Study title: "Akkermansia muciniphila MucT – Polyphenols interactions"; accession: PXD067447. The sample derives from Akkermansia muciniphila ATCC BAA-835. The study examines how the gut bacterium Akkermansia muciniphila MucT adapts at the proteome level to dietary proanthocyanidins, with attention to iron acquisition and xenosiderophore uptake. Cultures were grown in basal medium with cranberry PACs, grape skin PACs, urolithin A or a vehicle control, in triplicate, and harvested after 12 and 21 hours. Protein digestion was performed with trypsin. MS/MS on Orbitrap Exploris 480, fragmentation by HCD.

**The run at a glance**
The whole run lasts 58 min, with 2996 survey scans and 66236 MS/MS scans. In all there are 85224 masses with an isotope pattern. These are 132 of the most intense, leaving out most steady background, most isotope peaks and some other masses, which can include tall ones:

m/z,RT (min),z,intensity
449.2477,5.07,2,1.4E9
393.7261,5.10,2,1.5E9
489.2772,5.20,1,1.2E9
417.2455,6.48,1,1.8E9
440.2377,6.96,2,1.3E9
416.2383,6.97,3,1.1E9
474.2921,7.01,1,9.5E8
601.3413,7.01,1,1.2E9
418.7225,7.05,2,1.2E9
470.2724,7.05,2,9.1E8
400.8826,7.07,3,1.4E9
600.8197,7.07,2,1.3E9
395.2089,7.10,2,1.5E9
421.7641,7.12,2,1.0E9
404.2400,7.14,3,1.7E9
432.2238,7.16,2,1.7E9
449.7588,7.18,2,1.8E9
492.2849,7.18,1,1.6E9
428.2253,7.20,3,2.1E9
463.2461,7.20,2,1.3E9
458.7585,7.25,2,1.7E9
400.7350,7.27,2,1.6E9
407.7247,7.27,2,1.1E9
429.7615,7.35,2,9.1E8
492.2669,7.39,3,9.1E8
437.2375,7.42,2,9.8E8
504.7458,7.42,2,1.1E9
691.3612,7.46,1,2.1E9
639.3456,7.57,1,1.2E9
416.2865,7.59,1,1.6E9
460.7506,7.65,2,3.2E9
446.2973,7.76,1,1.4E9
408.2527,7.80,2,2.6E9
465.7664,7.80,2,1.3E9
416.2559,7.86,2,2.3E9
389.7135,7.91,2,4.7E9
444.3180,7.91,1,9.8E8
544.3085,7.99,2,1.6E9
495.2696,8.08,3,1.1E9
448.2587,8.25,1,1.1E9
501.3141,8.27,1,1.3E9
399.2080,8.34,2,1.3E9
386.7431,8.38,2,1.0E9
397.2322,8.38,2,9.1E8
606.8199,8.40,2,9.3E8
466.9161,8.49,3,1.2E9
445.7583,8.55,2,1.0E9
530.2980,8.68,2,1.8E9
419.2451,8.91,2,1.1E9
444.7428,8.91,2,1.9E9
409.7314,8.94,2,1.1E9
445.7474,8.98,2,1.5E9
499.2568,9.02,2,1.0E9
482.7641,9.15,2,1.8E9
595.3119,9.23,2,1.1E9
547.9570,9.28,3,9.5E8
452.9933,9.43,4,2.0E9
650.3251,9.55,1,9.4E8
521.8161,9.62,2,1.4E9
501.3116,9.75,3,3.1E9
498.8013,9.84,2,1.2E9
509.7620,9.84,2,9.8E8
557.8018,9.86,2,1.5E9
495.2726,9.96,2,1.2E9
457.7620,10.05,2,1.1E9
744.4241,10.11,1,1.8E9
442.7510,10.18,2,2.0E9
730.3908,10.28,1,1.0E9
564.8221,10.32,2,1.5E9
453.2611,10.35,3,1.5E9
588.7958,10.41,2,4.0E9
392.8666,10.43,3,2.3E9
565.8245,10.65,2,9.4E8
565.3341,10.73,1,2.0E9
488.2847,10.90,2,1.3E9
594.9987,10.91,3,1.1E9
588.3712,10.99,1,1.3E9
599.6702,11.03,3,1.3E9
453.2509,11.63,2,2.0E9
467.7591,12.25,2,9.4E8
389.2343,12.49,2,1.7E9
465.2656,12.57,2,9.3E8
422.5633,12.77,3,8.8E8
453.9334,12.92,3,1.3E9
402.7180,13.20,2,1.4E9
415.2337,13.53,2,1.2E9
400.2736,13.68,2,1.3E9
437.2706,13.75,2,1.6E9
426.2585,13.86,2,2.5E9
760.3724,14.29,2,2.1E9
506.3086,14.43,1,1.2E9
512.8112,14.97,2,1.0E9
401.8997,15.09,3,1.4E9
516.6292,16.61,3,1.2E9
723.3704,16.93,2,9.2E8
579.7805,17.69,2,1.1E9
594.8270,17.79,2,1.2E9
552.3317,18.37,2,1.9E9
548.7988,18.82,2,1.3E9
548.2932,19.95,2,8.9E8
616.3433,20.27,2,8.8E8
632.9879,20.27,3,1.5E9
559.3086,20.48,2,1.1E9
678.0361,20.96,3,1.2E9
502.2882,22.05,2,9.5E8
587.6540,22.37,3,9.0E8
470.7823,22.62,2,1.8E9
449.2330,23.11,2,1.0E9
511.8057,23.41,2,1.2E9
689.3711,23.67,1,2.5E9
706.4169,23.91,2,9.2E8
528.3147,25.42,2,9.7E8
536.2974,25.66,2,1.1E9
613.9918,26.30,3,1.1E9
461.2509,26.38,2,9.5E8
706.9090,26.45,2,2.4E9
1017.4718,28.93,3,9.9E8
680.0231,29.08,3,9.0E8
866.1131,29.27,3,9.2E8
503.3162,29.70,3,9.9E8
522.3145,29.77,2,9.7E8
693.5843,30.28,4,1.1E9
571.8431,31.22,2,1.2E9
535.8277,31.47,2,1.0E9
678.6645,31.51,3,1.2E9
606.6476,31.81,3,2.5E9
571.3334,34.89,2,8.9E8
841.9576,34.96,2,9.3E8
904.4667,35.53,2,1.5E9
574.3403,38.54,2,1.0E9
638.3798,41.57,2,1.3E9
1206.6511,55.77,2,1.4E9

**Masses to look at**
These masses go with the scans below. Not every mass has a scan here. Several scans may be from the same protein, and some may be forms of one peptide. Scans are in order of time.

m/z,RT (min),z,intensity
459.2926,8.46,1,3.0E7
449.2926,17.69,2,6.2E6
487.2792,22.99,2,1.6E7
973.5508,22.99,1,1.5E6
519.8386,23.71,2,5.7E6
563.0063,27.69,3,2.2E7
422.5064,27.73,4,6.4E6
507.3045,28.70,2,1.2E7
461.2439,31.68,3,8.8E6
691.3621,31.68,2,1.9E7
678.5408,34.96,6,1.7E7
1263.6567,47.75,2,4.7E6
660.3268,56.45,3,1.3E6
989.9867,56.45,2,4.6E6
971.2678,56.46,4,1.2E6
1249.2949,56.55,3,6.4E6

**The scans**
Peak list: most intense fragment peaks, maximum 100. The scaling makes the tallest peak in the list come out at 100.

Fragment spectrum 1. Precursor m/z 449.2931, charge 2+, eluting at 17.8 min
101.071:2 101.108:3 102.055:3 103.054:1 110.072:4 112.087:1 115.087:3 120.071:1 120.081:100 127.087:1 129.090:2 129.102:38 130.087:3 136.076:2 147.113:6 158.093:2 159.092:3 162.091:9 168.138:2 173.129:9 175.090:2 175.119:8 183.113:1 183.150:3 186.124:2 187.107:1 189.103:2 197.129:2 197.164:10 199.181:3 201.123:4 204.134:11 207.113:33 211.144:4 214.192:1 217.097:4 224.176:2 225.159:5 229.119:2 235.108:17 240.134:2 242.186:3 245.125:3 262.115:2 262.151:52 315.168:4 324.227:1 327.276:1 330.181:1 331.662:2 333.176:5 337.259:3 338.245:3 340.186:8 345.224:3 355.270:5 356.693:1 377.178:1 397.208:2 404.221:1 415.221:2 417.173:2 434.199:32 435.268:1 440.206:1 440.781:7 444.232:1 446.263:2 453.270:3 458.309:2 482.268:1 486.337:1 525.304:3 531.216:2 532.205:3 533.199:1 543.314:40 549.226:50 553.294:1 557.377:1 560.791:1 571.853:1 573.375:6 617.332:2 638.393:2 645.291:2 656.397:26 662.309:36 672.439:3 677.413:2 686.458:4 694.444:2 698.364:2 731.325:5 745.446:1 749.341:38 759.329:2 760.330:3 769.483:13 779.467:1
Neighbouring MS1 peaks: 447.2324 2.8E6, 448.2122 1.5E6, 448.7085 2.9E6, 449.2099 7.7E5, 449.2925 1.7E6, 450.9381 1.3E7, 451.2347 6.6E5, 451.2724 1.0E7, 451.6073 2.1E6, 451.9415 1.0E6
Suggested sequence: KLLPLEGK (0.75); alternatively KILPLEGK (0.20)
I/L variants: identical fragment masses.
Source protein: indole-3-glycerol-phosphate synthase (Amuc_0552, B2UP20)
Assignments (best match): {"147.113": "y1", "204.134": "y2", "333.176": "y3", "446.263": "y4", "543.314": "y5", "656.397": "y6", "769.483": "y7", "242.186": "b2", "355.270": "b3", "694.444": "b6", "129.102": "y1-H2O", "130.087": "y1-NH3", "186.124": "y2-H2O", "187.107": "y2-NH3", "315.168": "y3-H2O", "525.304": "y5-H2O", "638.393": "y6-H2O", "224.176": "b2-H2O", "225.159": "b2-NH3", "337.259": "b3-H2O", "338.245": "b3-NH3", "101.108": "a1", "214.192": "a2", "327.276": "a3", "440.781": "p-NH3++", "324.227": "internal-LLP", "340.186": "internal-PLE", "397.208": "internal-PLEG", "453.270": "internal-LPLE", "102.055": "Imm-E"}

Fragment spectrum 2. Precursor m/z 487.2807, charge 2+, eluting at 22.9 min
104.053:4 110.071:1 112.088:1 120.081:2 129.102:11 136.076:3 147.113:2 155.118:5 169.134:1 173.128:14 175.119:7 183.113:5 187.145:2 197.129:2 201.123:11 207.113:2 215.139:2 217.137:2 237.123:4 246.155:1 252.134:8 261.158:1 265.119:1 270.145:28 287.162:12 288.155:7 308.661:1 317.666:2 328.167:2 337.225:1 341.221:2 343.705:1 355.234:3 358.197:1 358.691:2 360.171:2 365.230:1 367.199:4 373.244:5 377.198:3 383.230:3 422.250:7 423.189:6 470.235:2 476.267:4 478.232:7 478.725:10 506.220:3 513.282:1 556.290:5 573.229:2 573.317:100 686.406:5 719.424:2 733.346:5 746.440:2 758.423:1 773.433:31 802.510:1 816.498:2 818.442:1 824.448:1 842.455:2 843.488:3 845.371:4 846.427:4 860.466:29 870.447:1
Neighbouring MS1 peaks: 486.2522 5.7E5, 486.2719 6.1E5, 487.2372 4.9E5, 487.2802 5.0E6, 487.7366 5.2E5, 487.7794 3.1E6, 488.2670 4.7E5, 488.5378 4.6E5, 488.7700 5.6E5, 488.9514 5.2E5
Suggested sequence: ISSIPVMAR (0.99)
Source protein: indole-3-glycerol-phosphate synthase (Amuc_0552, B2UP20)
Assignments: {"175.119": "y1", "246.155": "y2", "377.198": "y3", "476.267": "y4", "573.317": "y5", "287.162": "y5++", "686.406": "y6", "343.705": "y6++", "773.433": "y7", "860.466": "y8", "201.123": "b2", "288.155": "b3", "360.171": "y3-NH3", "556.290": "y5-NH3", "842.455": "y8-H2O", "183.113": "b2-H2O", "270.145": "b3-H2O", "383.230": "b4-H2O", "173.128": "a2", "169.134": "internal-PV-CO", "197.129": "internal-PV", "328.167": "internal-PVM", "104.053": "Imm-M", "112.088": "Imm-R-NH3"}

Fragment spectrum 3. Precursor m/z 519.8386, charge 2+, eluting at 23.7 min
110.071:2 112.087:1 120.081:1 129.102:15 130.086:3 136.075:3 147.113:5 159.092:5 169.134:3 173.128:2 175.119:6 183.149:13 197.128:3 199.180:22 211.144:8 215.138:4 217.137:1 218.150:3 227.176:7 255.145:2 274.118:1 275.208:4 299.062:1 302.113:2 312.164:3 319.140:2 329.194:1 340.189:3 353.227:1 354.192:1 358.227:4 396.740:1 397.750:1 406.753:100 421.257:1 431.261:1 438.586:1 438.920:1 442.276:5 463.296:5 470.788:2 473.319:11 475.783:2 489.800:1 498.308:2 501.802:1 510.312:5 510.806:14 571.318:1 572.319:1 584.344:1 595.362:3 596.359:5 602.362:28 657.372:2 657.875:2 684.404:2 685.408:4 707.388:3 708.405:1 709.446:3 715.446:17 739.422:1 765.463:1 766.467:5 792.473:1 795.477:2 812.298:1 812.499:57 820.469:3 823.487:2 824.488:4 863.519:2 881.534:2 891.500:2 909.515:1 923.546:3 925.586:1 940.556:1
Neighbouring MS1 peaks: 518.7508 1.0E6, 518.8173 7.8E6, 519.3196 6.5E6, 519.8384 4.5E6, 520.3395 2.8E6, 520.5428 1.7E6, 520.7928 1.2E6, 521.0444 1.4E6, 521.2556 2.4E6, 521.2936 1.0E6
Suggested sequence: LLPLEGKLR (0.75); alternatively ILPLEGKLR (0.20)
I/L variants: identical fragment masses.
Source protein: indole-3-glycerol-phosphate synthase (Amuc_0552, B2UP20)
Assignments (best match): {"175.119": "y1", "473.319": "y4", "602.362": "y5", "715.446": "y6", "358.227": "y6++", "812.499": "y7", "406.753": "y7++", "925.586": "y8", "463.296": "y8++", "227.176": "b2", "795.477": "y7-NH3", "397.750": "y7-H2O++", "199.180": "a2", "183.149": "internal-LP-CO", "211.144": "internal-LP", "340.189": "internal-PLE", "112.087": "Imm-R-NH3"}

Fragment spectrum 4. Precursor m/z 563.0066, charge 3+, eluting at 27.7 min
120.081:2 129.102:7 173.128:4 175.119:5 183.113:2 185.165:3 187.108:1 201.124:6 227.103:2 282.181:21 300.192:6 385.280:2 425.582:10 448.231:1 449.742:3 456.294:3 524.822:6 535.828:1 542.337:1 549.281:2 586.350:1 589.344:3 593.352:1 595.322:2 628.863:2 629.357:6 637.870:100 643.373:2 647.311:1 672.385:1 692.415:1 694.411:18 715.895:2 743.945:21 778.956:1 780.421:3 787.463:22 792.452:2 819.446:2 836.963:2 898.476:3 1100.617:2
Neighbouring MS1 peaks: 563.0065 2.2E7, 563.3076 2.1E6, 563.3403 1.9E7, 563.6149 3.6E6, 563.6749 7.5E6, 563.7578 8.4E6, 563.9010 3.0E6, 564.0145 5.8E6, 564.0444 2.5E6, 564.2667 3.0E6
Suggested sequence: LSVIPEISRVHPALR (0.99)
Source protein: indole-3-glycerol-phosphate synthase (Amuc_0552, B2UP20)
Assignments: {"175.119": "y1", "456.294": "y4", "593.352": "y5", "692.415": "y6", "524.822": "y9++", "589.344": "y10++", "637.870": "y11++", "694.411": "y12++", "743.945": "y13++", "787.463": "y14++", "201.124": "b2", "300.192": "b3", "628.863": "y11-H2O++", "629.357": "y11-NH3++", "778.956": "y14-NH3++", "183.113": "b2-H2O", "282.181": "b3-H2O", "173.128": "a2", "187.108": "internal-SV", "227.103": "internal-PE"}

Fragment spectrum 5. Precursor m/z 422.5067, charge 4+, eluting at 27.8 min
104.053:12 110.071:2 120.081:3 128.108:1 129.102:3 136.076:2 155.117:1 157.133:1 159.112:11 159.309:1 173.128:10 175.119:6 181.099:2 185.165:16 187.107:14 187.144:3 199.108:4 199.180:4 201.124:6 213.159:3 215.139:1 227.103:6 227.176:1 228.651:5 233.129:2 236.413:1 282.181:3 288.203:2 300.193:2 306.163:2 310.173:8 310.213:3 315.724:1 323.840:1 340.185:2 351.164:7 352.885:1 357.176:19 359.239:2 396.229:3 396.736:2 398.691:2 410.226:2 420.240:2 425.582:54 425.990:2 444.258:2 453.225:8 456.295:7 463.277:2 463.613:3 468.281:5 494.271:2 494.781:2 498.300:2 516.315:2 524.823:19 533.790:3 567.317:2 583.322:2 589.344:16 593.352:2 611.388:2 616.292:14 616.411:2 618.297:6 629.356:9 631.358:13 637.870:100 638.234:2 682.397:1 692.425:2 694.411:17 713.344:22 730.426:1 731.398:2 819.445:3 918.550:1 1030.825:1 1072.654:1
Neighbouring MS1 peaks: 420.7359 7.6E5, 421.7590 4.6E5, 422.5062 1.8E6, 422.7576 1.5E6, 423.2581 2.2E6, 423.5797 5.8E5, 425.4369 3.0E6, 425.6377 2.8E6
Same neutral mass as scan 4, at another charge and at about the same time. Recurring here: that scan's y1, y4, y5, y6, y9++, y10++, y11++ and y12++.
Suggested sequence: LSVIPEISRVHPALR (0.99)
Source protein: indole-3-glycerol-phosphate synthase (Amuc_0552, B2UP20)
Assignments: {"175.119": "y1", "288.203": "y2", "359.239": "y3", "456.295": "y4", "228.651": "y4++", "593.352": "y5", "692.425": "y6", "468.281": "y8++", "524.823": "y9++", "589.344": "y10++", "637.870": "y11++", "425.582": "y11+++", "694.411": "y12++", "463.277": "y12+++", "201.124": "b2", "300.193": "b3", "498.300": "b9++", "516.315": "y9-NH3++", "629.356": "y11-NH3++", "282.181": "b3-H2O", "173.128": "a2", "159.112": "internal-SV-CO", "185.165": "internal-VI-CO", "187.107": "internal-SV", "199.108": "internal-PE-CO", "213.159": "internal-VI", "227.103": "internal-PE", "310.213": "internal-VIP", "340.185": "internal-IPE", "583.322": "internal-PEISR", "110.071": "Imm-H", "463.613": "y12+++ M+1"}

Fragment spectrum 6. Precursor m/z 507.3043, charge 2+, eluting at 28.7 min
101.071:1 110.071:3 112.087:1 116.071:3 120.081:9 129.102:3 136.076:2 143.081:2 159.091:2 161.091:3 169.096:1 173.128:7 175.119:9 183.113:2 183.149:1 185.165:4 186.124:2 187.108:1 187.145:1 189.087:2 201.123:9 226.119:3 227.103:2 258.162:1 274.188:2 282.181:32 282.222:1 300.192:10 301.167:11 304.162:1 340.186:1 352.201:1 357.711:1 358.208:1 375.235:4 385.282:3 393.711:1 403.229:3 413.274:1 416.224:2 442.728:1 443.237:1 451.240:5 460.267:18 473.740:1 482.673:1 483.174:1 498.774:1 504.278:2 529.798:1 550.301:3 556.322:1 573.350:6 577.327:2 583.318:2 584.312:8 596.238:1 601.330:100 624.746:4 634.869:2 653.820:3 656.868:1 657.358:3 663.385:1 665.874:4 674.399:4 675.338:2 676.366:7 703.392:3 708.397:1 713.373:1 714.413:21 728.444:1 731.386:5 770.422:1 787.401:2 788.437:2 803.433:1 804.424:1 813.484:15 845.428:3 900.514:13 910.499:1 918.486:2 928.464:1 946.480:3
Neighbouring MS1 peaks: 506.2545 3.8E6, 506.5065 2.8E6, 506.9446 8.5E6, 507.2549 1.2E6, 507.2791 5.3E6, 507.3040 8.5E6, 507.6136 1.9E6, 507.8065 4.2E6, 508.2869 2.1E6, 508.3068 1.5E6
Against scan 5, this peptide measures about 673.40 Da lighter. Recurring here: scan 5's b2, b3 and y1. Shifted by that mass, divided by the ion's charge: that scan's y11++ to 301.167 (y5++ here), y12++ to 357.711 (y6++ here).
Suggested sequence: LSVIPEISR (0.99)
Source protein: indole-3-glycerol-phosphate synthase (Amuc_0552, B2UP20)
Assignments: {"175.119": "y1", "375.235": "y3", "504.278": "y4", "601.330": "y5", "301.167": "y5++", "714.413": "y6", "357.711": "y6++", "813.484": "y7", "900.514": "y8", "201.123": "b2", "300.192": "b3", "413.274": "b4", "358.208": "y3-NH3", "583.318": "y5-H2O", "183.113": "b2-H2O", "282.181": "b3-H2O", "173.128": "a2", "385.282": "a4", "169.096": "internal-SV-H2O", "187.108": "internal-SV", "227.103": "internal-PE", "340.186": "internal-IPE", "112.087": "Imm-R-NH3"}
Likely interfering peptide: STARPAFNTIWVR, 3+, precursor 506.95. Ions: b2 189.087, y2 274.188, b4 416.224, y3 460.267, y4 573.350, b6 584.312, y5 674.399, b7 731.386, y6 788.437, b8 845.428

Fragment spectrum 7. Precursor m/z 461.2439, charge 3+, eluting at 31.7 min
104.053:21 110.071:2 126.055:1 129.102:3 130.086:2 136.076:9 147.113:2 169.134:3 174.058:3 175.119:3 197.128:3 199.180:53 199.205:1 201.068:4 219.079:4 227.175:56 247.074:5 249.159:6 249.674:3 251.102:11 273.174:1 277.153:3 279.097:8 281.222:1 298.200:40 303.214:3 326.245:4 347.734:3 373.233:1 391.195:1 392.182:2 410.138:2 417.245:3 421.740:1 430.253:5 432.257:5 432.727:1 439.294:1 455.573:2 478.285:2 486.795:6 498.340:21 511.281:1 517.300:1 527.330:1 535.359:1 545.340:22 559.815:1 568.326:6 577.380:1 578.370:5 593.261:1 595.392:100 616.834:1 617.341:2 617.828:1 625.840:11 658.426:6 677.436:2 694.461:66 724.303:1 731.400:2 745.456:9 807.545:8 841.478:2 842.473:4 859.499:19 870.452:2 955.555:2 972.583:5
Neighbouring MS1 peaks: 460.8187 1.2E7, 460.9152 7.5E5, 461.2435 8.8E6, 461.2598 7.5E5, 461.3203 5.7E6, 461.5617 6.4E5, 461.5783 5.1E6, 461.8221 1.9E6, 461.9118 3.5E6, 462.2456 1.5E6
Suggested sequence: MDYLNSILERK (0.99)
Source protein: indole-3-glycerol-phosphate synthase (Amuc_0552, B2UP20)
Assignments: {"147.113": "y1", "303.214": "y2", "432.257": "y3", "545.340": "y4", "273.174": "y4++", "658.426": "y5", "745.456": "y6", "373.233": "y6++", "859.499": "y7", "430.253": "y7++", "972.583": "y8", "486.795": "y8++", "568.326": "y9++", "625.840": "y10++", "247.074": "b2", "410.138": "b3", "724.303": "b6", "129.102": "y1-H2O", "130.086": "y1-NH3", "527.330": "y4-H2O", "842.473": "y7-NH3", "421.740": "y7-NH3++", "955.555": "y8-NH3", "478.285": "y8-NH3++", "559.815": "y9-NH3++", "616.834": "y10-H2O++", "219.079": "a2", "391.195": "internal-YLN", "392.182": "internal-DYL", "104.053": "Imm-M", "136.076": "Imm-Y"}

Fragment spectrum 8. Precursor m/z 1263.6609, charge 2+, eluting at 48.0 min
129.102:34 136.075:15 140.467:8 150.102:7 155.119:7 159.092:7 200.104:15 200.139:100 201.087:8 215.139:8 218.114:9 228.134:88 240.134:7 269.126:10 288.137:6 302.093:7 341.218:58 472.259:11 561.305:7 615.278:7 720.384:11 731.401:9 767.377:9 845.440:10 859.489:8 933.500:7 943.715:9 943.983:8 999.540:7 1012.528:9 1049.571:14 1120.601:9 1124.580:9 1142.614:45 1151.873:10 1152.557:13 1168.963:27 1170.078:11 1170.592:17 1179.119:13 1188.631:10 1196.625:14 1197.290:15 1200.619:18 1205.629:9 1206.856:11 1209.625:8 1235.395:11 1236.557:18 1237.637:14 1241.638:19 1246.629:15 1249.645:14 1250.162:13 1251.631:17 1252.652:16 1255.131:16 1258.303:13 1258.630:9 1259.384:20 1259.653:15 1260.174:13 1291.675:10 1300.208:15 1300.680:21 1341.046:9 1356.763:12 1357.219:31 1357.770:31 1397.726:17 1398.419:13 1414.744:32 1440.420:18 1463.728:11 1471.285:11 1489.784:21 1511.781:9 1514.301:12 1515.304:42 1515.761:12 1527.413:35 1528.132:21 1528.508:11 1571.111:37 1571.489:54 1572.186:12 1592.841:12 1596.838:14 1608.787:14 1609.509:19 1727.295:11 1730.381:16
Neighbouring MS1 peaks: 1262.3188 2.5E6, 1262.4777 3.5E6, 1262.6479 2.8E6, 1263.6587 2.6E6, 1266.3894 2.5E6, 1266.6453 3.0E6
Suggested sequence: none found

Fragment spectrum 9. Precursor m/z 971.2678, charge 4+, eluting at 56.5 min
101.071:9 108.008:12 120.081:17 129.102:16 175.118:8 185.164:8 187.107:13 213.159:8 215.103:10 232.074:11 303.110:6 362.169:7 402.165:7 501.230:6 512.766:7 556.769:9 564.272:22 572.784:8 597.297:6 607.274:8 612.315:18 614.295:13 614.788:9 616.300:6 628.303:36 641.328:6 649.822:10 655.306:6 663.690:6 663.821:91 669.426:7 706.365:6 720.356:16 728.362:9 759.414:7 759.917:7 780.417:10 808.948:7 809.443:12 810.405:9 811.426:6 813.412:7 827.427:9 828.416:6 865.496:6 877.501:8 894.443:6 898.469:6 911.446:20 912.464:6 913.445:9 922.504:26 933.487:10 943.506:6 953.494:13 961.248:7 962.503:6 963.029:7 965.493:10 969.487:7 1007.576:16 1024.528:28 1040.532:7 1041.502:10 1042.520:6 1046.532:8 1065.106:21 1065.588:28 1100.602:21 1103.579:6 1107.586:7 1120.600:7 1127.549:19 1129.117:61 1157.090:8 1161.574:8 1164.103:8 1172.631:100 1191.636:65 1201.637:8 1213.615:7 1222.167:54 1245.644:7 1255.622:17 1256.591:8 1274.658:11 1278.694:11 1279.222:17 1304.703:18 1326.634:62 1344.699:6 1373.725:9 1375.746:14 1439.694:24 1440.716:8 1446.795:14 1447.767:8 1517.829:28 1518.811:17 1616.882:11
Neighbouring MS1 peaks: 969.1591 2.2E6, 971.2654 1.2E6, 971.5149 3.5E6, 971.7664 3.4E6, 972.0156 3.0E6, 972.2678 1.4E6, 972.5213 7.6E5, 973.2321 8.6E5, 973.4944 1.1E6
Suggested sequence: DVFIHPAMICQAIVSGADAVNLVAAALPAKDLSELYR (0.98)
Source protein: indole-3-glycerol-phosphate synthase (Amuc_0552, B2UP20)
Assignments: {"175.118": "y1", "1191.636": "y10", "1304.703": "y11", "1375.746": "y12", "1446.795": "y13", "1517.829": "y14", "759.414": "y14++", "1616.882": "y15", "808.948": "y15++", "865.496": "y16++", "922.504": "y17++", "1007.576": "y19++", "1100.602": "y21++", "1129.117": "y22++", "1172.631": "y23++", "1222.167": "y24++", "1278.694": "y25++", "953.494": "y28+++", "215.103": "b2", "362.169": "b3", "612.315": "b5", "780.417": "b7", "911.446": "b8", "1024.528": "b9", "512.766": "b9++", "1127.549": "b10", "564.272": "b10++", "628.303": "b11++", "1326.634": "b12", "663.821": "b12++", "1439.694": "b13", "720.356": "b13++", "813.412": "b15++", "963.029": "y18-H2O++", "1120.600": "y22-NH3++", "1164.103": "y23-NH3++", "655.306": "b12-NH3++", "1245.644": "b25-NH3++", "187.107": "a2", "185.164": "internal-IV-CO", "213.159": "internal-IV", "232.074": "internal-CQ", "303.110": "internal-CQA", "101.071": "Imm-Q", "120.081": "Imm-F", "759.917": "y14++ M+1", "809.443": "y15++ M+1"}

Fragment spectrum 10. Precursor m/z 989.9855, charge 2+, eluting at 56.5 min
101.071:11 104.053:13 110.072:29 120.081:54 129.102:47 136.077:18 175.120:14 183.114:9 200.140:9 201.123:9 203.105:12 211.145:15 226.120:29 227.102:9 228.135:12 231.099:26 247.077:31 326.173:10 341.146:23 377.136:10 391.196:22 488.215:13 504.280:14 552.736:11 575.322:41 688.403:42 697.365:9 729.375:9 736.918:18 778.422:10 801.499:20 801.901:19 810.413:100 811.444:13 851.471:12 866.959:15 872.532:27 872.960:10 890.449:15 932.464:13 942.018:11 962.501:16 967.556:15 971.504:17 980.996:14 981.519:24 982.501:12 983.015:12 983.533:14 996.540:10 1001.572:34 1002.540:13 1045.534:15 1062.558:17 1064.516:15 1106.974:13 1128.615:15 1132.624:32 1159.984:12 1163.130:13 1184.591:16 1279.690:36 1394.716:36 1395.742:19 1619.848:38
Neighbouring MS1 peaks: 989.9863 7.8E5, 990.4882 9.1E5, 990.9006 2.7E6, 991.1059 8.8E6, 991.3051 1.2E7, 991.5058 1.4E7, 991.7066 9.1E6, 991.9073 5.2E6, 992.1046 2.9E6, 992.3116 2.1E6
Suggested sequence: MDIPQDFMEAILALRTD (0.99)
Source protein: indole-3-glycerol-phosphate synthase (Amuc_0552, B2UP20)
Assignments: {"391.196": "y3", "504.280": "y4", "575.322": "y5", "688.403": "y6", "801.499": "y7", "872.532": "y8", "1001.572": "y9", "1132.624": "y10", "1279.690": "y11", "1394.716": "y12", "1619.848": "y14", "810.413": "y14++", "866.959": "y15++", "247.077": "b2", "872.960": "b15++", "801.901": "y14-NH3++", "980.996": "p-H2O++", "211.145": "internal-IP", "226.120": "internal-PQ", "326.173": "internal-DIP", "341.146": "internal-PQD", "488.215": "internal-PQDF", "101.071": "Imm-Q", "104.053": "Imm-M", "120.081": "Imm-F"}

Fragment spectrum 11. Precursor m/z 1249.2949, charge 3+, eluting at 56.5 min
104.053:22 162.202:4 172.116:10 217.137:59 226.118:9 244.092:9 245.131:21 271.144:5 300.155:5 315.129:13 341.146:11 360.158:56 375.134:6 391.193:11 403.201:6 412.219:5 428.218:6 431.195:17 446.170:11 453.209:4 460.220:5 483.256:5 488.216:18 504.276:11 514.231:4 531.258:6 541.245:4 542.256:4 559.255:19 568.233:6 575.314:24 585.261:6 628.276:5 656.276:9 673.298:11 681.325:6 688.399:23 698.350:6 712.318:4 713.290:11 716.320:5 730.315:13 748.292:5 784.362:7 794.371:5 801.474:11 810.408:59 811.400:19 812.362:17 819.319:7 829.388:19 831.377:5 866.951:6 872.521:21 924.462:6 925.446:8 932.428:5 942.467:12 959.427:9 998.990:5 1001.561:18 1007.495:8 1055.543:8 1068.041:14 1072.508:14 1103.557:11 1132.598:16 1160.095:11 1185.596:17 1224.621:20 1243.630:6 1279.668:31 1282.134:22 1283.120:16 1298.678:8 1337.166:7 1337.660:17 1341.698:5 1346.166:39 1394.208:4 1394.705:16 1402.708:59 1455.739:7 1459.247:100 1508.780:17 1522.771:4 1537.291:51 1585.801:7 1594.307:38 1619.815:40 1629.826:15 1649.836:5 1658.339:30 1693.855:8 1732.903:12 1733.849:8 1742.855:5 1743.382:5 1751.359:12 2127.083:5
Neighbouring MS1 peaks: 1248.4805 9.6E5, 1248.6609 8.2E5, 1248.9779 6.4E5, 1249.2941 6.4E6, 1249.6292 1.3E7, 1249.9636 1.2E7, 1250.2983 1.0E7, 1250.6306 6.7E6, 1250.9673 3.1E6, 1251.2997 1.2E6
Against scan 10, the neutral mass is about 1766.91 Da heavier. The peaks in common include that scan's y6, y8, y9, y11, y12, y14, y14++ and y15++.
Suggested sequence: MLDAGANGVLLQDELARMDIPQDFMEAILALRTD (0.99)
Source protein: indole-3-glycerol-phosphate synthase (Amuc_0552, B2UP20)
Assignments: {"391.193": "y3", "504.276": "y4", "575.314": "y5", "688.399": "y6", "801.474": "y7", "872.521": "y8", "1001.561": "y9", "1132.598": "y10", "1279.668": "y11", "1394.705": "y12", "1522.771": "y13", "1619.815": "y14", "810.408": "y14++", "1732.903": "y15", "866.951": "y15++", "924.462": "y16++", "1068.041": "y18++", "1103.557": "y19++", "1160.095": "y20++", "1224.621": "y21++", "1282.134": "y22++", "1346.166": "y23++", "1402.708": "y24++", "1459.247": "y25++", "1508.780": "y26++", "1537.291": "y27++", "1594.307": "y28++", "1629.826": "y29++", "1658.339": "y30++", "1693.855": "y31++", "1751.359": "y32++", "245.131": "b2", "360.158": "b3", "431.195": "b4", "488.216": "b5", "559.255": "b6", "673.298": "b7", "730.315": "b8", "829.388": "b9", "942.467": "b10", "1055.543": "b11", "1007.495": "b19++", "2127.083": "b20", "1337.166": "y23-H2O++", "1337.660": "y23-NH3++", "1394.208": "y24-NH3++", "1585.801": "y28-NH3++", "1649.836": "y30-NH3++", "1742.855": "y32-NH3++", "541.245": "b6-H2O", "656.276": "b7-NH3", "712.318": "b8-H2O", "713.290": "b8-NH3", "812.362": "b9-NH3", "925.446": "b10-NH3", "998.990": "b19-NH3++", "217.137": "a2", "403.201": "a4", "460.220": "a5", "531.258": "a6", "1243.630": "p-NH3+++", "226.118": "internal-PQ", "244.092": "internal-QD", "300.155": "internal-LDA", "315.129": "internal-DAGA", "341.146": "internal-PQD", "748.292": "internal-PQDFME", "104.053": "Imm-M"}

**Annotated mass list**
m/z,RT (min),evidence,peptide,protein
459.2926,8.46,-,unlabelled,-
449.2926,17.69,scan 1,KLLPLEGK (I or L uncertain),indole-3-glycerol-phosphate synthase (B2UP20)
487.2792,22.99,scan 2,ISSIPVMAR,indole-3-glycerol-phosphate synthase (B2UP20)
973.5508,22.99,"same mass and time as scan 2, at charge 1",ISSIPVMAR,indole-3-glycerol-phosphate synthase (B2UP20)
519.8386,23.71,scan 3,LLPLEGKLR (I or L uncertain),indole-3-glycerol-phosphate synthase (B2UP20)
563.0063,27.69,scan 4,LSVIPEISRVHPALR,indole-3-glycerol-phosphate synthase (B2UP20)
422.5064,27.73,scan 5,LSVIPEISRVHPALR,indole-3-glycerol-phosphate synthase (B2UP20)
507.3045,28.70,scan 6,LSVIPEISR,indole-3-glycerol-phosphate synthase (B2UP20)
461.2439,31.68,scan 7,MDYLNSILERK,indole-3-glycerol-phosphate synthase (B2UP20)
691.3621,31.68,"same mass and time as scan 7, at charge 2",MDYLNSILERK,indole-3-glycerol-phosphate synthase (B2UP20)
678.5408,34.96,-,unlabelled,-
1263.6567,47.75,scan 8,unlabelled,-
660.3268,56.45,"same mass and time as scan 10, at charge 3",MDIPQDFMEAILALRTD,indole-3-glycerol-phosphate synthase (B2UP20)
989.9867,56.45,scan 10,MDIPQDFMEAILALRTD,indole-3-glycerol-phosphate synthase (B2UP20)
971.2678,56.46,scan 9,DVFIHPAMICQAIVSGADAVNLVAAALPAKDLSELYR,indole-3-glycerol-phosphate synthase (B2UP20)
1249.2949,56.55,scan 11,MLDAGANGVLLQDELARMDIPQDFMEAILALRTD,indole-3-glycerol-phosphate synthase (B2UP20)

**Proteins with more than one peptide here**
- Scans 1, 2, 3, 4, 5, 6, 7, 9, 10 and 11: 9 peptides of indole-3-glycerol-phosphate synthase (Amuc_0552, B2UP20). These scans cover residues 1-11, 17-26, 49-63, 108-153 and 228-261 of its 261 residues.